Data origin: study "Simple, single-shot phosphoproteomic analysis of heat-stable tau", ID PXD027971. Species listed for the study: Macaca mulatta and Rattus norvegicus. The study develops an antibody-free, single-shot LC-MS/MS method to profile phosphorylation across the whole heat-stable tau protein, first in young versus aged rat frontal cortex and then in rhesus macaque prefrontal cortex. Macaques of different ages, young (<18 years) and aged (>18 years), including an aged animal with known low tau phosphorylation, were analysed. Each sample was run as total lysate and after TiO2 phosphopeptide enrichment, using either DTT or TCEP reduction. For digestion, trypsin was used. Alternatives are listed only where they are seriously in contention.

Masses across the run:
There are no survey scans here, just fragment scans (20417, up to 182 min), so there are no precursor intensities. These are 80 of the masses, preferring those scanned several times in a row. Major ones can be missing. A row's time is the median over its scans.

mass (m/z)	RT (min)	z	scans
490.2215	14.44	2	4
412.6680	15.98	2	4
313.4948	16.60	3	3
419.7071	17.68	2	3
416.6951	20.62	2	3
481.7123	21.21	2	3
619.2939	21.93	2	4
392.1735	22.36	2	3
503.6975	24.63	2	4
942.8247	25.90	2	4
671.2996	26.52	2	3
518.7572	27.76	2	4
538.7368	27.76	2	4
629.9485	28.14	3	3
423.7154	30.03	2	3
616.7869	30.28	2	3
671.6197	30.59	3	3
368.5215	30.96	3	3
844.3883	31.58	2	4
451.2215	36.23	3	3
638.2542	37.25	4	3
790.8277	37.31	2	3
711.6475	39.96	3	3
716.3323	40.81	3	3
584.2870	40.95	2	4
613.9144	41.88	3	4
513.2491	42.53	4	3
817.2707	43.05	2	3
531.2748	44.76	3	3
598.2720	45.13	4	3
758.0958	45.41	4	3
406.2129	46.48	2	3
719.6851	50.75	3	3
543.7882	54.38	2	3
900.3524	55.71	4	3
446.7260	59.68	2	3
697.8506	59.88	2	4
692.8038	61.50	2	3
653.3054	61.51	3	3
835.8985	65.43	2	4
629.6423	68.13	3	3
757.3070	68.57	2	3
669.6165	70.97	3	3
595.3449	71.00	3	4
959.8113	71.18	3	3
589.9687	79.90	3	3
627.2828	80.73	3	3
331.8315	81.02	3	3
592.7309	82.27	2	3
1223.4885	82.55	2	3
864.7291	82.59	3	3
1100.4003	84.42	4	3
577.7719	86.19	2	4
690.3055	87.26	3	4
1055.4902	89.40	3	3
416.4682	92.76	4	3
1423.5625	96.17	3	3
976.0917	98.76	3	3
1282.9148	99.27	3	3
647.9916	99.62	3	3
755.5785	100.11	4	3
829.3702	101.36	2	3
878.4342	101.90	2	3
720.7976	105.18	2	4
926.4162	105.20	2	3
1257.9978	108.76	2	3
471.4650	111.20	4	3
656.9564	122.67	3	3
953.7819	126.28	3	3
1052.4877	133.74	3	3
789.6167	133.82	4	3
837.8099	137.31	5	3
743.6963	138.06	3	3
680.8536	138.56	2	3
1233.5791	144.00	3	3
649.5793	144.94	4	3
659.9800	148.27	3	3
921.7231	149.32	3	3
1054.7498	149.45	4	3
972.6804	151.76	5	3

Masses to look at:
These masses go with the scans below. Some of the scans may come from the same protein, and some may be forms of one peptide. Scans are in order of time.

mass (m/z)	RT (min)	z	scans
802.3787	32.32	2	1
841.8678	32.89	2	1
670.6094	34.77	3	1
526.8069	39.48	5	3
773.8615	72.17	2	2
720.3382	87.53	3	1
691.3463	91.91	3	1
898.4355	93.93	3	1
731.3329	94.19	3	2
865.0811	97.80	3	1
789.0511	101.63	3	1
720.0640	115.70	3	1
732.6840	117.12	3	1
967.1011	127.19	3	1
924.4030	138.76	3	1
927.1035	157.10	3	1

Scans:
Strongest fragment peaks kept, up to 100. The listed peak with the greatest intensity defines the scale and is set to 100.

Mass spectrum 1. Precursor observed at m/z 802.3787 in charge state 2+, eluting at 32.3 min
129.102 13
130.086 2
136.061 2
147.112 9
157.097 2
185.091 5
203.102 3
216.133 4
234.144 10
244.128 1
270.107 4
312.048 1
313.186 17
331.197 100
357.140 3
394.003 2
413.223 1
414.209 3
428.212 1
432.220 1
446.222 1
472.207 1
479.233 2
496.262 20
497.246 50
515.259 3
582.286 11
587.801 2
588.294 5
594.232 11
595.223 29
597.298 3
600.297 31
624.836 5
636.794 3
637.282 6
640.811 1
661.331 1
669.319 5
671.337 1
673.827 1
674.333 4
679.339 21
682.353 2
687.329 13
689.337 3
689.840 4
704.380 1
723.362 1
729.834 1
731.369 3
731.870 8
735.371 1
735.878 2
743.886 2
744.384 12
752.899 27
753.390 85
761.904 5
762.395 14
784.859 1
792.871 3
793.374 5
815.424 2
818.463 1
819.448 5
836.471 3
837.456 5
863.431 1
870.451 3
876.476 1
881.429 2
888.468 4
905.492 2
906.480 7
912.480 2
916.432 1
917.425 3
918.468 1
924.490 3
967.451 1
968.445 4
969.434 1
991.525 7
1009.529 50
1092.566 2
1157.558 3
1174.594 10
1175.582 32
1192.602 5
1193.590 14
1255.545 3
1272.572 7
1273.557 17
Leading candidate: KPSLS(+79.97)EKKT(+79.97)NPSK (65%); else KPS(+79.97)LS(+79.97)EKKTNPSK (25%); else KPS(+79.97)LSEKKT(+79.97)NPSK (5%)
Positional isomers that this scan does not fully resolve.
From: Protein Jaw1 (EGK_03468, G7N6K1)
Ions assigned (top candidate): 147.112 = y(1); 234.144 = y(2); 331.197 = y(3); 313.186 = b(3); 1273.557 = b(10); 637.282 = b(10)²⁺; 129.102 = y(1)-H2O; 130.086 = y(1)-NH3; 216.133 = y(2)-H2O; 428.212 = y(4)-NH3; 1193.590 = y(10)-H3PO4; 597.298 = y(10)-H3PO4²⁺; 640.811 = y(11)-H3PO4²⁺; 689.337 = y(12)-H3PO4²⁺; 1175.582 = b(10)-H3PO4; 1255.545 = b(10)-H2O; 588.294 = b(10)-H3PO4²⁺; 753.390 = p-H3PO4²⁺; 793.374 = p-H2O²⁺; 157.097 = int. PS-CO; 185.091 = int. PS; 689.840 = y(12)-H3PO4²⁺ 13C

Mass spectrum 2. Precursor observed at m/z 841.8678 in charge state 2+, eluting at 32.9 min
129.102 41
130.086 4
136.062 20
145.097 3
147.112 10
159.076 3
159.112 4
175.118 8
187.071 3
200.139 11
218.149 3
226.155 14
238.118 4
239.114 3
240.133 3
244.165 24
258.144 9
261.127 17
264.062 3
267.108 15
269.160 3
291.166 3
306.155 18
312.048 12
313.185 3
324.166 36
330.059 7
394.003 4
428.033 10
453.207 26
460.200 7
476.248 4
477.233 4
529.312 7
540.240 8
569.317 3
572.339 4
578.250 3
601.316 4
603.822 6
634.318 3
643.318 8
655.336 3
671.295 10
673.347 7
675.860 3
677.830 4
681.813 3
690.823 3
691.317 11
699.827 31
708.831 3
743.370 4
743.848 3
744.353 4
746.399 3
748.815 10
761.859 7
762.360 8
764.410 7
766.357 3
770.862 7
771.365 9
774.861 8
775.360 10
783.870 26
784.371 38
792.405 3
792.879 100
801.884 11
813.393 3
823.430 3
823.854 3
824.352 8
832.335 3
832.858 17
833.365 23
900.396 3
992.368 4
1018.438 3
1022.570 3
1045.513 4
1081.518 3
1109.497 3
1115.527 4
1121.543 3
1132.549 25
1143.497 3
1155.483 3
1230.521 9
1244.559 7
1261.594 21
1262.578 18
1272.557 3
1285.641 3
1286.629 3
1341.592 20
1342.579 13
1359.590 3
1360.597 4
Leading candidate: SVHESGQNNRYS(+79.97)PK (99%)
From: Neurabin-1 (PPP1R9A, H9FWV4)
Ions assigned: 147.112 = y(1); 244.165 = y(2); 1143.497 = y(9); 1230.521 = y(10); 748.815 = y(12)²⁺; 324.166 = b(3); 453.207 = b(4); 540.240 = b(5); 1109.497 = b(10); 1272.557 = b(11); 129.102 = y(1)-H2O; 130.086 = y(1)-NH3; 226.155 = y(2)-H2O; 313.185 = y(3)-H3PO4; 476.248 = y(4)-H3PO4; 746.399 = y(6)-H3PO4; 1045.513 = y(9)-H3PO4; 1132.549 = y(10)-H3PO4; 1261.594 = y(11)-H3PO4; 699.827 = y(12)-H3PO4²⁺; 306.155 = b(3)-H2O; 1341.592 = b(12)-H3PO4; 671.295 = b(12)-H3PO4²⁺; 159.112 = a(2); 792.879 = p-H3PO4²⁺; 832.858 = p-H2O²⁺; 239.114 = int. HE-CO; 267.108 = int. HE; 833.365 = p-H2O²⁺ 13C

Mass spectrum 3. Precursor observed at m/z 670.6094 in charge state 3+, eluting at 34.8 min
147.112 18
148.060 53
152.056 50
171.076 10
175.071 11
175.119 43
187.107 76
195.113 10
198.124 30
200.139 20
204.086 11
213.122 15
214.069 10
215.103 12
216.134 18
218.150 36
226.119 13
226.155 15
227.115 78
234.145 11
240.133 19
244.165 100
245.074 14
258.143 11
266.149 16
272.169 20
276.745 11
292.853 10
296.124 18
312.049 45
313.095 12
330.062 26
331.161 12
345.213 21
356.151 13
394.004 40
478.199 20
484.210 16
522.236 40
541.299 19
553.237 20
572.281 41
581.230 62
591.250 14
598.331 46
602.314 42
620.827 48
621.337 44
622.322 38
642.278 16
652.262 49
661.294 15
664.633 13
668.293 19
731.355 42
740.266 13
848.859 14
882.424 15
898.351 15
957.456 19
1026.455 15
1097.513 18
Leading candidate: SKDEAHM(+15.99)AS(+79.97)PEEGAETPK (99%)
From: Erythrocyte membrane protein band 4.1 like 1 (EPB41L1, F6UAX5)
Ions assigned: 147.112 = y(1); 244.165 = y(2); 345.213 = y(3); 602.314 = y(6); 731.355 = y(7); 957.456 = y(9); 216.134 = b(2); 331.161 = b(3); 668.293 = b(6); 226.155 = y(2)-H2O; 1097.513 = y(11)-H3PO4; 848.859 = y(16)-H3PO4²⁺; 198.124 = b(2)-H2O; 478.199 = b(9)-H3PO4²⁺; 591.250 = b(11)-H3PO4²⁺

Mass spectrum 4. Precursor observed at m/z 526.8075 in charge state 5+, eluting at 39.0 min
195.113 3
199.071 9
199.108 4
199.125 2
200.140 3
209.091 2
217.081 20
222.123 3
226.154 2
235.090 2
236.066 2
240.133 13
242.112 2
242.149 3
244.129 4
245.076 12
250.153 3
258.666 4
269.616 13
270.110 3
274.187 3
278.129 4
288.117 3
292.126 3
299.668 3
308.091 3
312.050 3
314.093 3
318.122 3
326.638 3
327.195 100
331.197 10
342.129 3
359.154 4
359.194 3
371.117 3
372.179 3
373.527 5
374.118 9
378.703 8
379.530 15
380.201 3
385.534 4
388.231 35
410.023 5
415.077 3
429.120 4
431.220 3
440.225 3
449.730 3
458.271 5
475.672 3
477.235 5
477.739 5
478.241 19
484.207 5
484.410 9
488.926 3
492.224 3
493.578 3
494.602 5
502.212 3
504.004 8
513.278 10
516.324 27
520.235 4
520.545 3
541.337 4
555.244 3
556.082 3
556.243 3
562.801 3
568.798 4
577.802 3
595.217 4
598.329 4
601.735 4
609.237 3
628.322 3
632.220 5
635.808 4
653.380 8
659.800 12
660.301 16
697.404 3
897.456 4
Leading candidate: no reliable match

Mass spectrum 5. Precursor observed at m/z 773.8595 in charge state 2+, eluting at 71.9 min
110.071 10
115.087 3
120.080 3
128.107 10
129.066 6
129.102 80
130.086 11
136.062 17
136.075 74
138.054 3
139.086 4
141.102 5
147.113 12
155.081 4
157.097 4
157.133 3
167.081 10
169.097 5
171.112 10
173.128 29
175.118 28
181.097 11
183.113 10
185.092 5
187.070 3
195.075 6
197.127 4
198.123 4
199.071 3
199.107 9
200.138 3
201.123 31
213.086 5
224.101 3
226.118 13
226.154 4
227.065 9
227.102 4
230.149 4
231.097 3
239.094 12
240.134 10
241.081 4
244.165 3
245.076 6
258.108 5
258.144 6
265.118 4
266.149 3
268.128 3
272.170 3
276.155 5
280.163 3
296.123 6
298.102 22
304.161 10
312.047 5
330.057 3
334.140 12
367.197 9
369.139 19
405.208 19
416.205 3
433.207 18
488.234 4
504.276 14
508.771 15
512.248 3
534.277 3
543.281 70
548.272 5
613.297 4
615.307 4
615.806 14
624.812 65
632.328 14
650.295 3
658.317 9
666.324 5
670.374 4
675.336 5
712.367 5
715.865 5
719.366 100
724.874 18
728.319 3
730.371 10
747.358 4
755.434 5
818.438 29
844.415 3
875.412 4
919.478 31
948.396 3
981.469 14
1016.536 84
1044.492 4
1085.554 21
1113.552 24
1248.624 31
Leading candidate: VTYS(+79.97)PTVSQVTER (99%)
From: Ankyrin-1 (ANK1, A0A5F7ZG76)
Ions assigned: 175.118 = y(1); 304.161 = y(2); 405.208 = y(3); 504.276 = y(4); 632.328 = y(5); 719.366 = y(6); 818.438 = y(7); 919.478 = y(8); 1016.536 = y(9); 508.771 = y(9)²⁺; 201.123 = b(2); 615.307 = y(5)-NH3; 1085.554 = y(10)-H3PO4; 543.281 = y(10)-H3PO4²⁺; 1248.624 = y(11)-H3PO4; 624.812 = y(11)-H3PO4²⁺; 675.336 = y(12)-H3PO4²⁺; 183.113 = b(2)-H2O; 433.207 = b(4)-H3PO4; 730.371 = b(7)-H3PO4; 173.128 = a(2); 724.874 = p-H3PO4²⁺; 171.112 = int. PT-CO; 181.097 = int. PT-H2O; 199.107 = int. PT; 213.086 = int. TE-H2O; 231.097 = int. TE; 265.118 = int. TY; 136.075 = Imm-Y

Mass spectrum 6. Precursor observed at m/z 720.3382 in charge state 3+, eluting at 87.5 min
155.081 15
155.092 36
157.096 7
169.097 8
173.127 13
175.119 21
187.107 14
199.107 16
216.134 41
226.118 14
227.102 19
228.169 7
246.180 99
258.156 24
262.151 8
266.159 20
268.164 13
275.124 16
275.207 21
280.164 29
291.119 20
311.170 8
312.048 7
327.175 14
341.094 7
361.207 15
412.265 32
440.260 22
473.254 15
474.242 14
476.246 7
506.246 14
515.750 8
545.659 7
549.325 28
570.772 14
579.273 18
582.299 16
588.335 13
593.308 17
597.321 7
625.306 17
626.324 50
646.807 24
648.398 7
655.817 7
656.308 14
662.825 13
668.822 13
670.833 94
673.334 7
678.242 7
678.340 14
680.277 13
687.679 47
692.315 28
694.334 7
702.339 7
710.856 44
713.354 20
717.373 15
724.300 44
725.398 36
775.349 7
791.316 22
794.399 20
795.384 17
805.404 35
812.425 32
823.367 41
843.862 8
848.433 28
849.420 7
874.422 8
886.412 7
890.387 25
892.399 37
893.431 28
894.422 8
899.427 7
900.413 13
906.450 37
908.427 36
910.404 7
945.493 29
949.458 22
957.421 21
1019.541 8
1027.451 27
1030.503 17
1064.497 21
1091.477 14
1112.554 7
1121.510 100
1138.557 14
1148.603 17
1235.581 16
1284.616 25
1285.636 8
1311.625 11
Leading candidate: RTS(+79.97)LGEVSKGDTMENLDVK (95%); else RT(+79.97)SLGEVSKGDTMENLDVK (5%)
Positional isomers that this scan does not fully resolve.
From: Neurabin-1 (PPP1R9A, H9FWV4)
Ions assigned (top candidate): 246.180 = y(2); 361.207 = y(3); 588.335 = y(5); 717.373 = y(6); 949.458 = y(8); 1064.497 = y(9); 1121.510 = y(10); 625.306 = y(11)²⁺; 668.822 = y(12)²⁺; 258.156 = b(2); 724.300 = b(6); 823.367 = b(7); 910.404 = b(8); 656.308 = b(12)²⁺; 957.421 = b(17)²⁺; 228.169 = y(2)-H2O; 327.175 = b(3)-H3PO4; 440.260 = b(4)-H3PO4; 626.324 = b(6)-H3PO4; 725.398 = b(7)-H3PO4; 812.425 = b(8)-H3PO4; 892.399 = b(8)-H2O; 1112.554 = b(11)-H3PO4; 908.427 = b(17)-H3PO4²⁺; 687.679 = p-H3PO4³⁺

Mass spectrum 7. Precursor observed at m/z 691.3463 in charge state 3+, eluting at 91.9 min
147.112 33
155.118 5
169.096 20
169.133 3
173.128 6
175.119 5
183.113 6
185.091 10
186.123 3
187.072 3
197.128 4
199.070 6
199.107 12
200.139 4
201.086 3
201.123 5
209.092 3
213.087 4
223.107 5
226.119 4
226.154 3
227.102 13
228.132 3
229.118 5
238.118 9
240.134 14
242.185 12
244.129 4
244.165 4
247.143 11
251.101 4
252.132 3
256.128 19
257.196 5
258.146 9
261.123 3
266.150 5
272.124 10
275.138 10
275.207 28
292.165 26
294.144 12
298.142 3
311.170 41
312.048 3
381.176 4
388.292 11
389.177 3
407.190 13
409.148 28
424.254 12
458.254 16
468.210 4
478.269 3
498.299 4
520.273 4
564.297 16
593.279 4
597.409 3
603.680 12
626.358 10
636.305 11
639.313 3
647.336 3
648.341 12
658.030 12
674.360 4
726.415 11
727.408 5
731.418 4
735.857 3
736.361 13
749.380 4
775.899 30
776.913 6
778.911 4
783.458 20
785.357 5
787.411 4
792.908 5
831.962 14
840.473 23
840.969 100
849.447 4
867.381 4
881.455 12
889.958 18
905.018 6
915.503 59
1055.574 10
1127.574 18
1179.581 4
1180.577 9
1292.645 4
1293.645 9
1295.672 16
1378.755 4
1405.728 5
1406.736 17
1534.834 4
Leading candidate: S(+79.97)LQLPASPAPDPSPRPAYK (99%)
From: Pleckstrin homology domain containing A6 (PLEKHA6, A0A5F7ZHU8)
Ions assigned: 147.112 = y(1); 478.269 = y(4); 731.418 = y(6); 915.503 = y(8); 458.254 = y(8)²⁺; 1127.574 = y(10); 564.297 = y(10)²⁺; 1295.672 = y(12); 648.341 = y(12)²⁺; 775.899 = y(15)²⁺; 409.148 = b(3); 292.165 = y(2)-H2O; 183.113 = b(2)-H3PO4; 311.170 = b(3)-H3PO4; 424.254 = b(4)-H3PO4; 238.118 = int. PAS-H2O; 256.128 = int. PAS; 266.150 = int. PAP; 381.176 = int. PAPD

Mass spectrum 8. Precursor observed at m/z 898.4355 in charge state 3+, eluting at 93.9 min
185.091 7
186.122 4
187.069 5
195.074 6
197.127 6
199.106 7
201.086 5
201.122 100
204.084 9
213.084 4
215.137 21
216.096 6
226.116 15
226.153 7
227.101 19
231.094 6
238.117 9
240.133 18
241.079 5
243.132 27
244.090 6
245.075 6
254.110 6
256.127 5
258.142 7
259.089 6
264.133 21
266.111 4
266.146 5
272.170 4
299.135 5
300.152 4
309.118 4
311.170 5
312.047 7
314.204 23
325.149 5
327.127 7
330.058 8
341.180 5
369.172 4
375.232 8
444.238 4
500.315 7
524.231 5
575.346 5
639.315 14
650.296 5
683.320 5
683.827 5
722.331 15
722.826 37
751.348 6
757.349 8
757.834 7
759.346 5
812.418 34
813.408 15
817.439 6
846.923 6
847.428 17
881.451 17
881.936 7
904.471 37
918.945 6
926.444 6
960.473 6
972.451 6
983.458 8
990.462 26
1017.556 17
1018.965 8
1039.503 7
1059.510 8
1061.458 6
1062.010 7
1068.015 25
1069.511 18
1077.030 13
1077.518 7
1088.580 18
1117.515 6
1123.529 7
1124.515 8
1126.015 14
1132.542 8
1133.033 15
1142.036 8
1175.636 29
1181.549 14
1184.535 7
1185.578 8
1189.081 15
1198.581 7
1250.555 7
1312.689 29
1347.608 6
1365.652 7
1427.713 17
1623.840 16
Leading candidate: TVLEGGTASSS(+79.97)PVDHSALSNQSLTVR (80%); else TVLEGGTAS(+79.97)SSPVDHSALSNQSLTVR (5%); else TVLEGGT(+79.97)ASSSPVDHSALSNQSLTVR (5%)
Positional isomers that this scan does not fully resolve.
From: Biorientation of chromosomes in cell division 1 like 1 (BOD1L1, A0A1D5QXB9)
Ions assigned (top candidate): 375.232 = y(3); 575.346 = y(5); 817.439 = y(7); 904.471 = y(8); 1017.556 = y(9); 1088.580 = y(10); 1175.636 = y(11); 1312.689 = y(12); 1427.713 = y(13); 1623.840 = y(15); 812.418 = y(15)²⁺; 1126.015 = y(22)²⁺; 201.122 = b(2); 314.204 = b(3); 846.923 = y(16)-H3PO4²⁺; 1077.030 = y(22)-H3PO4²⁺; 1117.515 = y(22)-NH3²⁺; 1181.549 = y(23)-H2O²⁺; 972.451 = b(11)-H3PO4; 1069.511 = b(12)-H3PO4; 216.096 = int. GGT; 244.090 = int. EGG; 300.152 = int. LEG

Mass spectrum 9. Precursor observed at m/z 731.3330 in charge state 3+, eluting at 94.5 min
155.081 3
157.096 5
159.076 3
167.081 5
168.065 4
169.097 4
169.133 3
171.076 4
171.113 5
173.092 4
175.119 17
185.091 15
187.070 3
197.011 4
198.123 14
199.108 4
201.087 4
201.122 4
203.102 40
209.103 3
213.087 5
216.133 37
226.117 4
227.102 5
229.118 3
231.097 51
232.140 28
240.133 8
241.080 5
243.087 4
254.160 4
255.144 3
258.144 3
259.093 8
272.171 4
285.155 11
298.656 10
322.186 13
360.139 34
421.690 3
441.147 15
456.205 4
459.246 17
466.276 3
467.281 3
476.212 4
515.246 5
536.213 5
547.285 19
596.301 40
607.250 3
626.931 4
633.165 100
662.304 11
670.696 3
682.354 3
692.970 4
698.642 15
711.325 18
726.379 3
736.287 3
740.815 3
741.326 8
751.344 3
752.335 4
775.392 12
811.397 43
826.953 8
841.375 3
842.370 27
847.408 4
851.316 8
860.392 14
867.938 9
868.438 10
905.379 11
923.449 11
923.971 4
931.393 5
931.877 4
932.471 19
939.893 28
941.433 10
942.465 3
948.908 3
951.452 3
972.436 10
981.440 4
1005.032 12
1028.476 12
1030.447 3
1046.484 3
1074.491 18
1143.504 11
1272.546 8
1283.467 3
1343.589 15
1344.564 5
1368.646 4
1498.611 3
Leading candidate: TEELPRPQS(+79.97)PSDLDSLDGR (98%)
From: Atrophin 1 (Atn1, A0ABK0M558, Rattus norvegicus)
Ions assigned: 175.119 = y(1); 232.140 = y(2); 547.285 = y(5); 662.304 = y(6); 775.392 = y(7); 1074.491 = y(10); 860.392 = y(15)²⁺; 981.440 = y(17)²⁺; 231.097 = b(2); 360.139 = b(3); 726.379 = b(6); 1368.646 = y(13)-H3PO4; 811.397 = y(15)-H3PO4²⁺; 867.938 = y(16)-H3PO4²⁺; 932.471 = y(17)-H3PO4²⁺; 213.087 = b(2)-H2O; 972.436 = b(17)-NH3²⁺; 203.102 = a(2); 868.438 = y(16)-H3PO4²⁺ 13C

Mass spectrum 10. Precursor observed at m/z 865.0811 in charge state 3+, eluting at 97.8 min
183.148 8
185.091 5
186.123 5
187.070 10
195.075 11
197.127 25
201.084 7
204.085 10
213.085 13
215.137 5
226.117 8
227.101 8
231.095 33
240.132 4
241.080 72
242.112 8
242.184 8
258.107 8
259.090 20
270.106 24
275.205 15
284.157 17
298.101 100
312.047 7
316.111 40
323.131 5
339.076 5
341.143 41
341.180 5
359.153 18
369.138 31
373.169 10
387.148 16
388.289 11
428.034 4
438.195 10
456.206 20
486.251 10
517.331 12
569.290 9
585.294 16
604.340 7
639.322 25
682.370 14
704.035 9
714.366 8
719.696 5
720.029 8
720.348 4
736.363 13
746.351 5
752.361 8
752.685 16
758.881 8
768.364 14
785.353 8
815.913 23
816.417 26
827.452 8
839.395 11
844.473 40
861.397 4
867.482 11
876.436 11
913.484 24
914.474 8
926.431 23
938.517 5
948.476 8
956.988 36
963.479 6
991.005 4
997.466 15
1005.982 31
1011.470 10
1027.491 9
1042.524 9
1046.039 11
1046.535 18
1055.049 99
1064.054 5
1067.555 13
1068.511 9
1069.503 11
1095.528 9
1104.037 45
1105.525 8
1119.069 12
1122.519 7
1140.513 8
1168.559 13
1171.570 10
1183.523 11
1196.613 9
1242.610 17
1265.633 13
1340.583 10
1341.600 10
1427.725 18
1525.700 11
Leading candidate: EEGAPVSGDLLGKAEES(+79.97)PTEELKK (99%)
From: Erythrocyte membrane protein band 4.1 like 1 (EPB41L1, F6UAX5)
Ions assigned: 275.205 = y(2); 388.289 = y(3); 517.331 = y(4); 844.473 = y(7); 1011.470 = y(8); 1140.513 = y(9); 1340.583 = y(11); 1525.700 = y(13); 876.436 = y(15)²⁺; 1005.982 = y(18)²⁺; 1104.037 = y(20)²⁺; 259.090 = b(2); 316.111 = b(3); 387.148 = b(4); 1068.511 = b(11); 827.452 = y(7)-NH3; 913.484 = y(8)-H3PO4; 1042.524 = y(9)-H3PO4; 1171.570 = y(10)-H3PO4; 1242.610 = y(11)-H3PO4; 1427.725 = y(13)-H3PO4; 714.366 = y(13)-H3PO4²⁺; 956.988 = y(18)-H3PO4²⁺; 997.466 = y(18)-NH3²⁺; 1055.049 = y(20)-H3PO4²⁺; 1095.528 = y(20)-NH3²⁺; 1119.069 = y(22)-H3PO4²⁺; 241.080 = b(2)-H2O; 298.101 = b(3)-H2O; 369.138 = b(4)-H2O; 231.095 = a(2); 359.153 = a(4); 186.123 = int. GK; 187.070 = int. EG; 197.127 = int. PV; 201.084 = int. AE; 226.117 = int. GAP; 242.184 = int. LK; 258.107 = int. EGA; 284.157 = int. PVS; 341.180 = int. PVSG; 373.169 = int. SGDL; 456.206 = int. PVSGD; 569.290 = int. PVSGDL

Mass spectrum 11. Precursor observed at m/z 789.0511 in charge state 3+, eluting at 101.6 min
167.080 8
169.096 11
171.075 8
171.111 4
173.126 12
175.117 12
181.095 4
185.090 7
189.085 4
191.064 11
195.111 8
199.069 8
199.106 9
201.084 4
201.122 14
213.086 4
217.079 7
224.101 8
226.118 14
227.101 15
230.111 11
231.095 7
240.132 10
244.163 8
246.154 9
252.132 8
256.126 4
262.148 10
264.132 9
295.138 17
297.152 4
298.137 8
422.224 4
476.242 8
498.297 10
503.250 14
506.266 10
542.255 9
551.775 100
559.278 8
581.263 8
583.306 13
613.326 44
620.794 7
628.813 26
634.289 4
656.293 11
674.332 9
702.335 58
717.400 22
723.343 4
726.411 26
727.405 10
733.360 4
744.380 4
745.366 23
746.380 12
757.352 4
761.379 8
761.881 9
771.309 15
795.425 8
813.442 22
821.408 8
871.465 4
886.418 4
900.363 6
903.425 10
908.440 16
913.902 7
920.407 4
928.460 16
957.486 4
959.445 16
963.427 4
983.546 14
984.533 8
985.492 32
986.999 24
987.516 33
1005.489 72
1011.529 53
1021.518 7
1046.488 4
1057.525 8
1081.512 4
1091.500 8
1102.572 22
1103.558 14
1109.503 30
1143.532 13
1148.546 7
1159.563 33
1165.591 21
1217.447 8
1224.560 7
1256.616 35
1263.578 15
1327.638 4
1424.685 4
Leading candidate: GPAS(+79.97)PPRTPPAPGPPSFEEQLR (95%)
From: Ankyrin repeat domain-containing protein 13D (ANKRD13D, H9FTV6)
Ions assigned: 175.117 = y(1); 821.408 = y(6); 908.440 = y(7); 1005.489 = y(8); 503.250 = y(8)²⁺; 551.775 = y(9)²⁺; 1159.563 = y(10); 1256.616 = y(11); 628.813 = y(11)²⁺; 761.379 = y(14)²⁺; 986.999 = y(18)²⁺; 226.118 = b(3); 1109.503 = b(11); 1263.578 = b(13); 1021.518 = y(19)-H3PO4²⁺; 295.138 = b(4)-H3PO4; 746.380 = b(8)-H3PO4; 422.224 = b(9)-H3PO4²⁺; 1011.529 = b(11)-H3PO4; 1091.500 = b(11)-H2O; 506.266 = b(11)-H3PO4²⁺; 1165.591 = b(13)-H3PO4; 583.306 = b(13)-H3PO4²⁺; 1081.512 = a(11); 167.080 = int. PS-H2O; 169.096 = int. PA; 171.111 = int. TP-CO; 181.095 = int. TP-H2O; 185.090 = int. PS; 195.111 = int. PP; 199.106 = int. TP; 252.132 = int. PGP; 761.881 = y(14)²⁺ 13C

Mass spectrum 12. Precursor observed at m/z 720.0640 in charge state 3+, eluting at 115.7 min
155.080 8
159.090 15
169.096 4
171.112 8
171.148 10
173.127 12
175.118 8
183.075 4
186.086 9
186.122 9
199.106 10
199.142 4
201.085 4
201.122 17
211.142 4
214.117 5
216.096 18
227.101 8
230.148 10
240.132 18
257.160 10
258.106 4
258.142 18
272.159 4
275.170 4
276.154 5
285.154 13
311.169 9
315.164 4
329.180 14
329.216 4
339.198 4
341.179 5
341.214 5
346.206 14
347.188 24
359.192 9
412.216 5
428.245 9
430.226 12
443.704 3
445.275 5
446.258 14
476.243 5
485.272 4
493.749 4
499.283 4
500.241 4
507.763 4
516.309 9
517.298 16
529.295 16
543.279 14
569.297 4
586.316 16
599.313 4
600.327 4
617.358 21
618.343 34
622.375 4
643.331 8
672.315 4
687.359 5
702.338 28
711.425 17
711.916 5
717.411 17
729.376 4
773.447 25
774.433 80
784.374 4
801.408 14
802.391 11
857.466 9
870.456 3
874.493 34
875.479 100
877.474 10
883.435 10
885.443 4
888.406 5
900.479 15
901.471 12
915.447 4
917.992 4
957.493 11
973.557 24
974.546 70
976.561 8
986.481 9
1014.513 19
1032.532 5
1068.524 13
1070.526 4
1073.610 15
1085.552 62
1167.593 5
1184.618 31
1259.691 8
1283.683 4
Leading candidate: no peptide assigned

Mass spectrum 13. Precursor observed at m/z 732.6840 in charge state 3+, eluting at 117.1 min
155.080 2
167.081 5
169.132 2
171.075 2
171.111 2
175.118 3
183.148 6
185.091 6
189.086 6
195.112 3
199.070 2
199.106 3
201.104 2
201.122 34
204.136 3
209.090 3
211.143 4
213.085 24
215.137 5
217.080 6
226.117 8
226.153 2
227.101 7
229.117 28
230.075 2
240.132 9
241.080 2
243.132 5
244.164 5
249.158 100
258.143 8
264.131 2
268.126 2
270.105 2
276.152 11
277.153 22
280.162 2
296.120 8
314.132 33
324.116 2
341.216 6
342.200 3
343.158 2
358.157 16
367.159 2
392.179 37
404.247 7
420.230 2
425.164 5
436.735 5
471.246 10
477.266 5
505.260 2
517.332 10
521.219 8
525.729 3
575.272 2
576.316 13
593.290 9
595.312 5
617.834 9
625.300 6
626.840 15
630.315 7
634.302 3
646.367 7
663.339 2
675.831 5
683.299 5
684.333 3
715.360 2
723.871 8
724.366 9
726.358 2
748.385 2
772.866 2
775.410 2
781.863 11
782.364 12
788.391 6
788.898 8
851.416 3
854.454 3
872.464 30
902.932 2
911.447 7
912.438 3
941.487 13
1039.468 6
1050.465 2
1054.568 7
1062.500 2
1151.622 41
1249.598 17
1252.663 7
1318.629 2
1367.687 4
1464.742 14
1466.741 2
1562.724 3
Leading candidate: YIDLEPDTPLS(+79.97)PEELKEK (99%)
From: Pleckstrin homology domain containing A6 (PLEKHA6, A0A5F7ZHU8)
Ions assigned: 276.152 = y(2); 404.247 = y(3); 517.332 = y(4); 646.367 = y(5); 775.410 = y(6); 872.464 = y(7); 436.735 = y(7)²⁺; 1039.468 = y(8); 1249.598 = y(10); 625.300 = y(10)²⁺; 675.831 = y(11)²⁺; 1562.724 = y(13); 781.863 = y(13)²⁺; 902.932 = y(15)²⁺; 277.153 = b(2); 392.179 = b(3); 505.260 = b(4); 634.302 = b(5); 258.143 = y(2)-H2O; 854.454 = y(7)-H2O; 941.487 = y(8)-H3PO4; 471.246 = y(8)-H3PO4²⁺; 1054.568 = y(9)-H3PO4; 1151.622 = y(10)-H3PO4; 576.316 = y(10)-H3PO4²⁺; 1252.663 = y(11)-H3PO4; 626.840 = y(11)-H3PO4²⁺; 1367.687 = y(12)-H3PO4; 1464.742 = y(13)-H3PO4; 772.866 = y(13)-H2O²⁺; 911.447 = y(16)-H3PO4²⁺; 249.158 = a(2); 477.266 = a(4); 171.111 = int. TP-CO; 183.148 = int. PL-CO; 185.091 = int. PD-CO; 189.086 = int. DT-CO; 199.070 = int. DT-H2O; 199.106 = int. TP; 201.122 = int. ID-CO; 209.090 = int. EP-H2O; 211.143 = int. PL; 213.085 = int. PD; 215.137 = int. LE-CO; 217.080 = int. DT; 227.101 = int. EP; 229.117 = int. ID; 243.132 = int. LE; 296.120 = int. PDT-H2O; 314.132 = int. PDT; 342.200 = int. IDL; 358.157 = int. DLE; 726.358 = int. PEELKE; 782.364 = y(13)²⁺ 13C

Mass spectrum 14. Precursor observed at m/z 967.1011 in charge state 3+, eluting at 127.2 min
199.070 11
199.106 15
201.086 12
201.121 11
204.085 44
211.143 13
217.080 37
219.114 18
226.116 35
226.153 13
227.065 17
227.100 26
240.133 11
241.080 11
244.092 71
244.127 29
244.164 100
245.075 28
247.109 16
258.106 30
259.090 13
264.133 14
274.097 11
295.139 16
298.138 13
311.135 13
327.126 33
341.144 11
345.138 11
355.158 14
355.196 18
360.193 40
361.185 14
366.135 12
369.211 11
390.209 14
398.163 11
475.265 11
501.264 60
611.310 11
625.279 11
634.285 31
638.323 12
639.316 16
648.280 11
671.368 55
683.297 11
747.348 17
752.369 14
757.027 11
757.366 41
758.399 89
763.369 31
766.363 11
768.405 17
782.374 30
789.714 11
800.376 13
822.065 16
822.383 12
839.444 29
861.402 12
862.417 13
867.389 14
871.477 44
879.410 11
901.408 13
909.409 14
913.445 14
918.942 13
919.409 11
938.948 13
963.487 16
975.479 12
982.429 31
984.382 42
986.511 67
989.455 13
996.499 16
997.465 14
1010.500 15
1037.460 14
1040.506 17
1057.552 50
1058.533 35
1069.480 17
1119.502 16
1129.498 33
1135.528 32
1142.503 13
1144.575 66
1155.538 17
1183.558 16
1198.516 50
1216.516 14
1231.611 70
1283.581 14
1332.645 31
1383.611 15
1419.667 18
Leading candidate: KNFTFNDDFS(+79.97)PSSTSSADLSGLGAEPK (50%); else KNFTFNDDFSPS(+79.97)STSSADLSGLGAEPK (25%); else KNFTFNDDFSPSS(+79.97)TSSADLSGLGAEPK (10%)
Positional isomers that this scan does not fully resolve.
From: Neurabin-1 (PPP1R9A, H9FWV4)
Ions assigned (top candidate): 244.164 = y(2); 501.264 = y(5); 671.368 = y(7); 758.399 = y(8); 871.477 = y(9); 986.511 = y(10); 1057.552 = y(11); 1144.575 = y(12); 1231.611 = y(13); 1332.645 = y(14); 1419.667 = y(15); 390.209 = b(3); 638.323 = b(5); 752.369 = b(6); 867.389 = b(7); 982.429 = b(8); 1129.498 = b(9); 226.153 = y(2)-H2O; 355.196 = y(3)-H2O; 1040.506 = y(11)-NH3; 226.116 = b(2)-NH3; 1198.516 = b(10)-H3PO4; 648.280 = b(11)-H3PO4²⁺; 258.106 = int. GAE; 298.138 = int. AEP; 355.158 = int. GAEP

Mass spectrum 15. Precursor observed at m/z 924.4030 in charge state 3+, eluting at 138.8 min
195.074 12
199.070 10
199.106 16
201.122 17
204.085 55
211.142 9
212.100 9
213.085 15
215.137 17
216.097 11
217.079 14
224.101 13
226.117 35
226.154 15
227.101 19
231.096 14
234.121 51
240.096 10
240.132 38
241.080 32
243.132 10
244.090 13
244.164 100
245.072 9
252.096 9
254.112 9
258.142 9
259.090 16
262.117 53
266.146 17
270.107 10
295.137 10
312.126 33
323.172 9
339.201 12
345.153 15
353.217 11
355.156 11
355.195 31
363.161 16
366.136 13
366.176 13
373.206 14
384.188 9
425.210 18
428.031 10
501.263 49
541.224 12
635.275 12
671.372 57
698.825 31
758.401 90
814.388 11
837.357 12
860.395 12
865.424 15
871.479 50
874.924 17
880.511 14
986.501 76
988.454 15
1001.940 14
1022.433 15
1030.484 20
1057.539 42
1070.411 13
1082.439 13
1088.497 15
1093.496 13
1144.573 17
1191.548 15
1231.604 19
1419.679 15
Leading candidate: NFTFNDDFS(+79.97)PSSTSSADLSGLGAEPK (80%); else NFTFNDDFSPS(+79.97)STSSADLSGLGAEPK (5%)
Positional isomers that this scan does not fully resolve.
From: Neurabin-1 (PPP1R9A, H9FWV4)
Ions assigned (top candidate): 244.164 = y(2); 373.206 = y(3); 501.263 = y(5); 671.372 = y(7); 758.401 = y(8); 871.479 = y(9); 986.501 = y(10); 1057.539 = y(11); 1144.573 = y(12); 1231.604 = y(13); 1419.679 = y(15); 262.117 = b(2); 363.161 = b(3); 226.154 = y(2)-H2O; 355.195 = y(3)-H2O; 345.153 = b(3)-H2O; 1070.411 = b(9)-H3PO4; 234.121 = a(2); 199.106 = int. EP-CO; 201.122 = int. LS; 227.101 = int. EP; 240.132 = int. LSG-H2O; 258.142 = int. LSG; 355.156 = int. GAEP

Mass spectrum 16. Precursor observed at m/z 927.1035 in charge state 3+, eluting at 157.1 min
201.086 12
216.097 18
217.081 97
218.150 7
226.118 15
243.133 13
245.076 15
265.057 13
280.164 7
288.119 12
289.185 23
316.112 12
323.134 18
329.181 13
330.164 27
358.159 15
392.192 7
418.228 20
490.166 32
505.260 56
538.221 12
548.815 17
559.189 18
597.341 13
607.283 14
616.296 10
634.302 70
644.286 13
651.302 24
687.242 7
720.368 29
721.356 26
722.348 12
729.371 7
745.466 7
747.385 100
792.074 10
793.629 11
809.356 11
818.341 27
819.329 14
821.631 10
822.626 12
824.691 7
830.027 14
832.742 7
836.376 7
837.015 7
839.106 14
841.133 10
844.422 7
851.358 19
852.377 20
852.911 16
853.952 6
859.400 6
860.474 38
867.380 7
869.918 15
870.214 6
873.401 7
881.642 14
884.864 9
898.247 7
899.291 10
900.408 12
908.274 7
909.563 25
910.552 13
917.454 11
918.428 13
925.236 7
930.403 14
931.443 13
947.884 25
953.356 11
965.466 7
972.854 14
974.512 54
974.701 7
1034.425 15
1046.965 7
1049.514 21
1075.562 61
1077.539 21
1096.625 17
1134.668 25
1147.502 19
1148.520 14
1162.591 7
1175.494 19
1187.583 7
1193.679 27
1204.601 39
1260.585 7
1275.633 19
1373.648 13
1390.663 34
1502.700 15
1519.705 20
Leading candidate: SEIPS(+79.97)PQSQLLEDAETNLLESEAAK (95%)
From: Neurabin-1 (PPP1R9A, H9FWV4)
Ions assigned: 218.150 = y(2); 289.185 = y(3); 418.228 = y(4); 505.260 = y(5); 634.302 = y(6); 747.385 = y(7); 860.474 = y(8); 974.512 = y(9); 1075.562 = y(10); 1204.601 = y(11); 1275.633 = y(12); 1390.663 = y(13); 1519.705 = y(14); 217.081 = b(2); 330.164 = b(3); 819.329 = b(7); 1034.425 = b(9); 1147.502 = b(10); 1260.585 = b(11); 616.296 = y(6)-H2O; 729.371 = y(7)-H2O; 1187.583 = y(11)-NH3; 1373.648 = y(13)-NH3; 721.356 = b(7)-H3PO4; 1049.514 = b(10)-H3PO4; 201.086 = int. AE; 216.097 = int. QS; 226.118 = int. PQ; 243.133 = int. EI; 245.076 = int. ED; 265.057 = int. PS(+79.97); 288.119 = int. SEA; 316.112 = int. EDA; 329.181 = int. SQL; 358.159 = int. LED; 490.166 = int. PS(+79.97)PQ

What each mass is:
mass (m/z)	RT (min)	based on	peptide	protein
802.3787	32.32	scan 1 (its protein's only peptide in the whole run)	KPSLS(+79.97)EKKT(+79.97)NPSK (site uncertain)	Protein Jaw1 (G7N6K1) (rests on one peptide)
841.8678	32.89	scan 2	SVHESGQNNRYS(+79.97)PK	PPP1R9A
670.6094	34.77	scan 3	SKDEAHM(+15.99)AS(+79.97)PEEGAETPK	EPB41L1
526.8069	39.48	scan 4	unknown	-
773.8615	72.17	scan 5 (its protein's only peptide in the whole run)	VTYS(+79.97)PTVSQVTER	ANK1 (rests on one peptide)
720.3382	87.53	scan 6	RTS(+79.97)LGEVSKGDTMENLDVK (site uncertain)	PPP1R9A
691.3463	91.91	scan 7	S(+79.97)LQLPASPAPDPSPRPAYK	PLEKHA6
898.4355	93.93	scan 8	TVLEGGTASSS(+79.97)PVDHSALSNQSLTVR (site uncertain)	BOD1L1
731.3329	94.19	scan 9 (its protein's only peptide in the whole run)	TEELPRPQS(+79.97)PSDLDSLDGR	Atn1 (rests on one peptide)
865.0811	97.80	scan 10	EEGAPVSGDLLGKAEES(+79.97)PTEELKK	EPB41L1
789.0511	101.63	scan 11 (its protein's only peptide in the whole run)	GPAS(+79.97)PPRTPPAPGPPSFEEQLR	ANKRD13D (rests on one peptide)
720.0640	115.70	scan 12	unknown	-
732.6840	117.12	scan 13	YIDLEPDTPLS(+79.97)PEELKEK	PLEKHA6
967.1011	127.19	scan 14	KNFTFNDDFS(+79.97)PSSTSSADLSGLGAEPK (site uncertain)	PPP1R9A
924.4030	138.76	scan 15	NFTFNDDFS(+79.97)PSSTSSADLSGLGAEPK (site uncertain)	PPP1R9A
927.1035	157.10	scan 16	SEIPS(+79.97)PQSQLLEDAETNLLESEAAK	PPP1R9A

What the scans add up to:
- Scans 2, 6, 14, 15 and 16: 5 peptides of Neurabin-1 (PPP1R9A, H9FWV4). These scans cover residues 149-162, 334-358, 838-856 and 1140-1166 of its 1319 residues.
- Scans 3 and 10: 2 peptides of Erythrocyte membrane protein band 4.1 like 1 (EPB41L1, F6UAX5). These scans cover residues 851-868 and 910-933 of its 1595 residues.
- Scans 7 and 13: 2 peptides of Pleckstrin homology domain containing A6 (PLEKHA6, A0A5F7ZHU8). These scans cover residues 1019-1037 and 1107-1124 of its 1225 residues.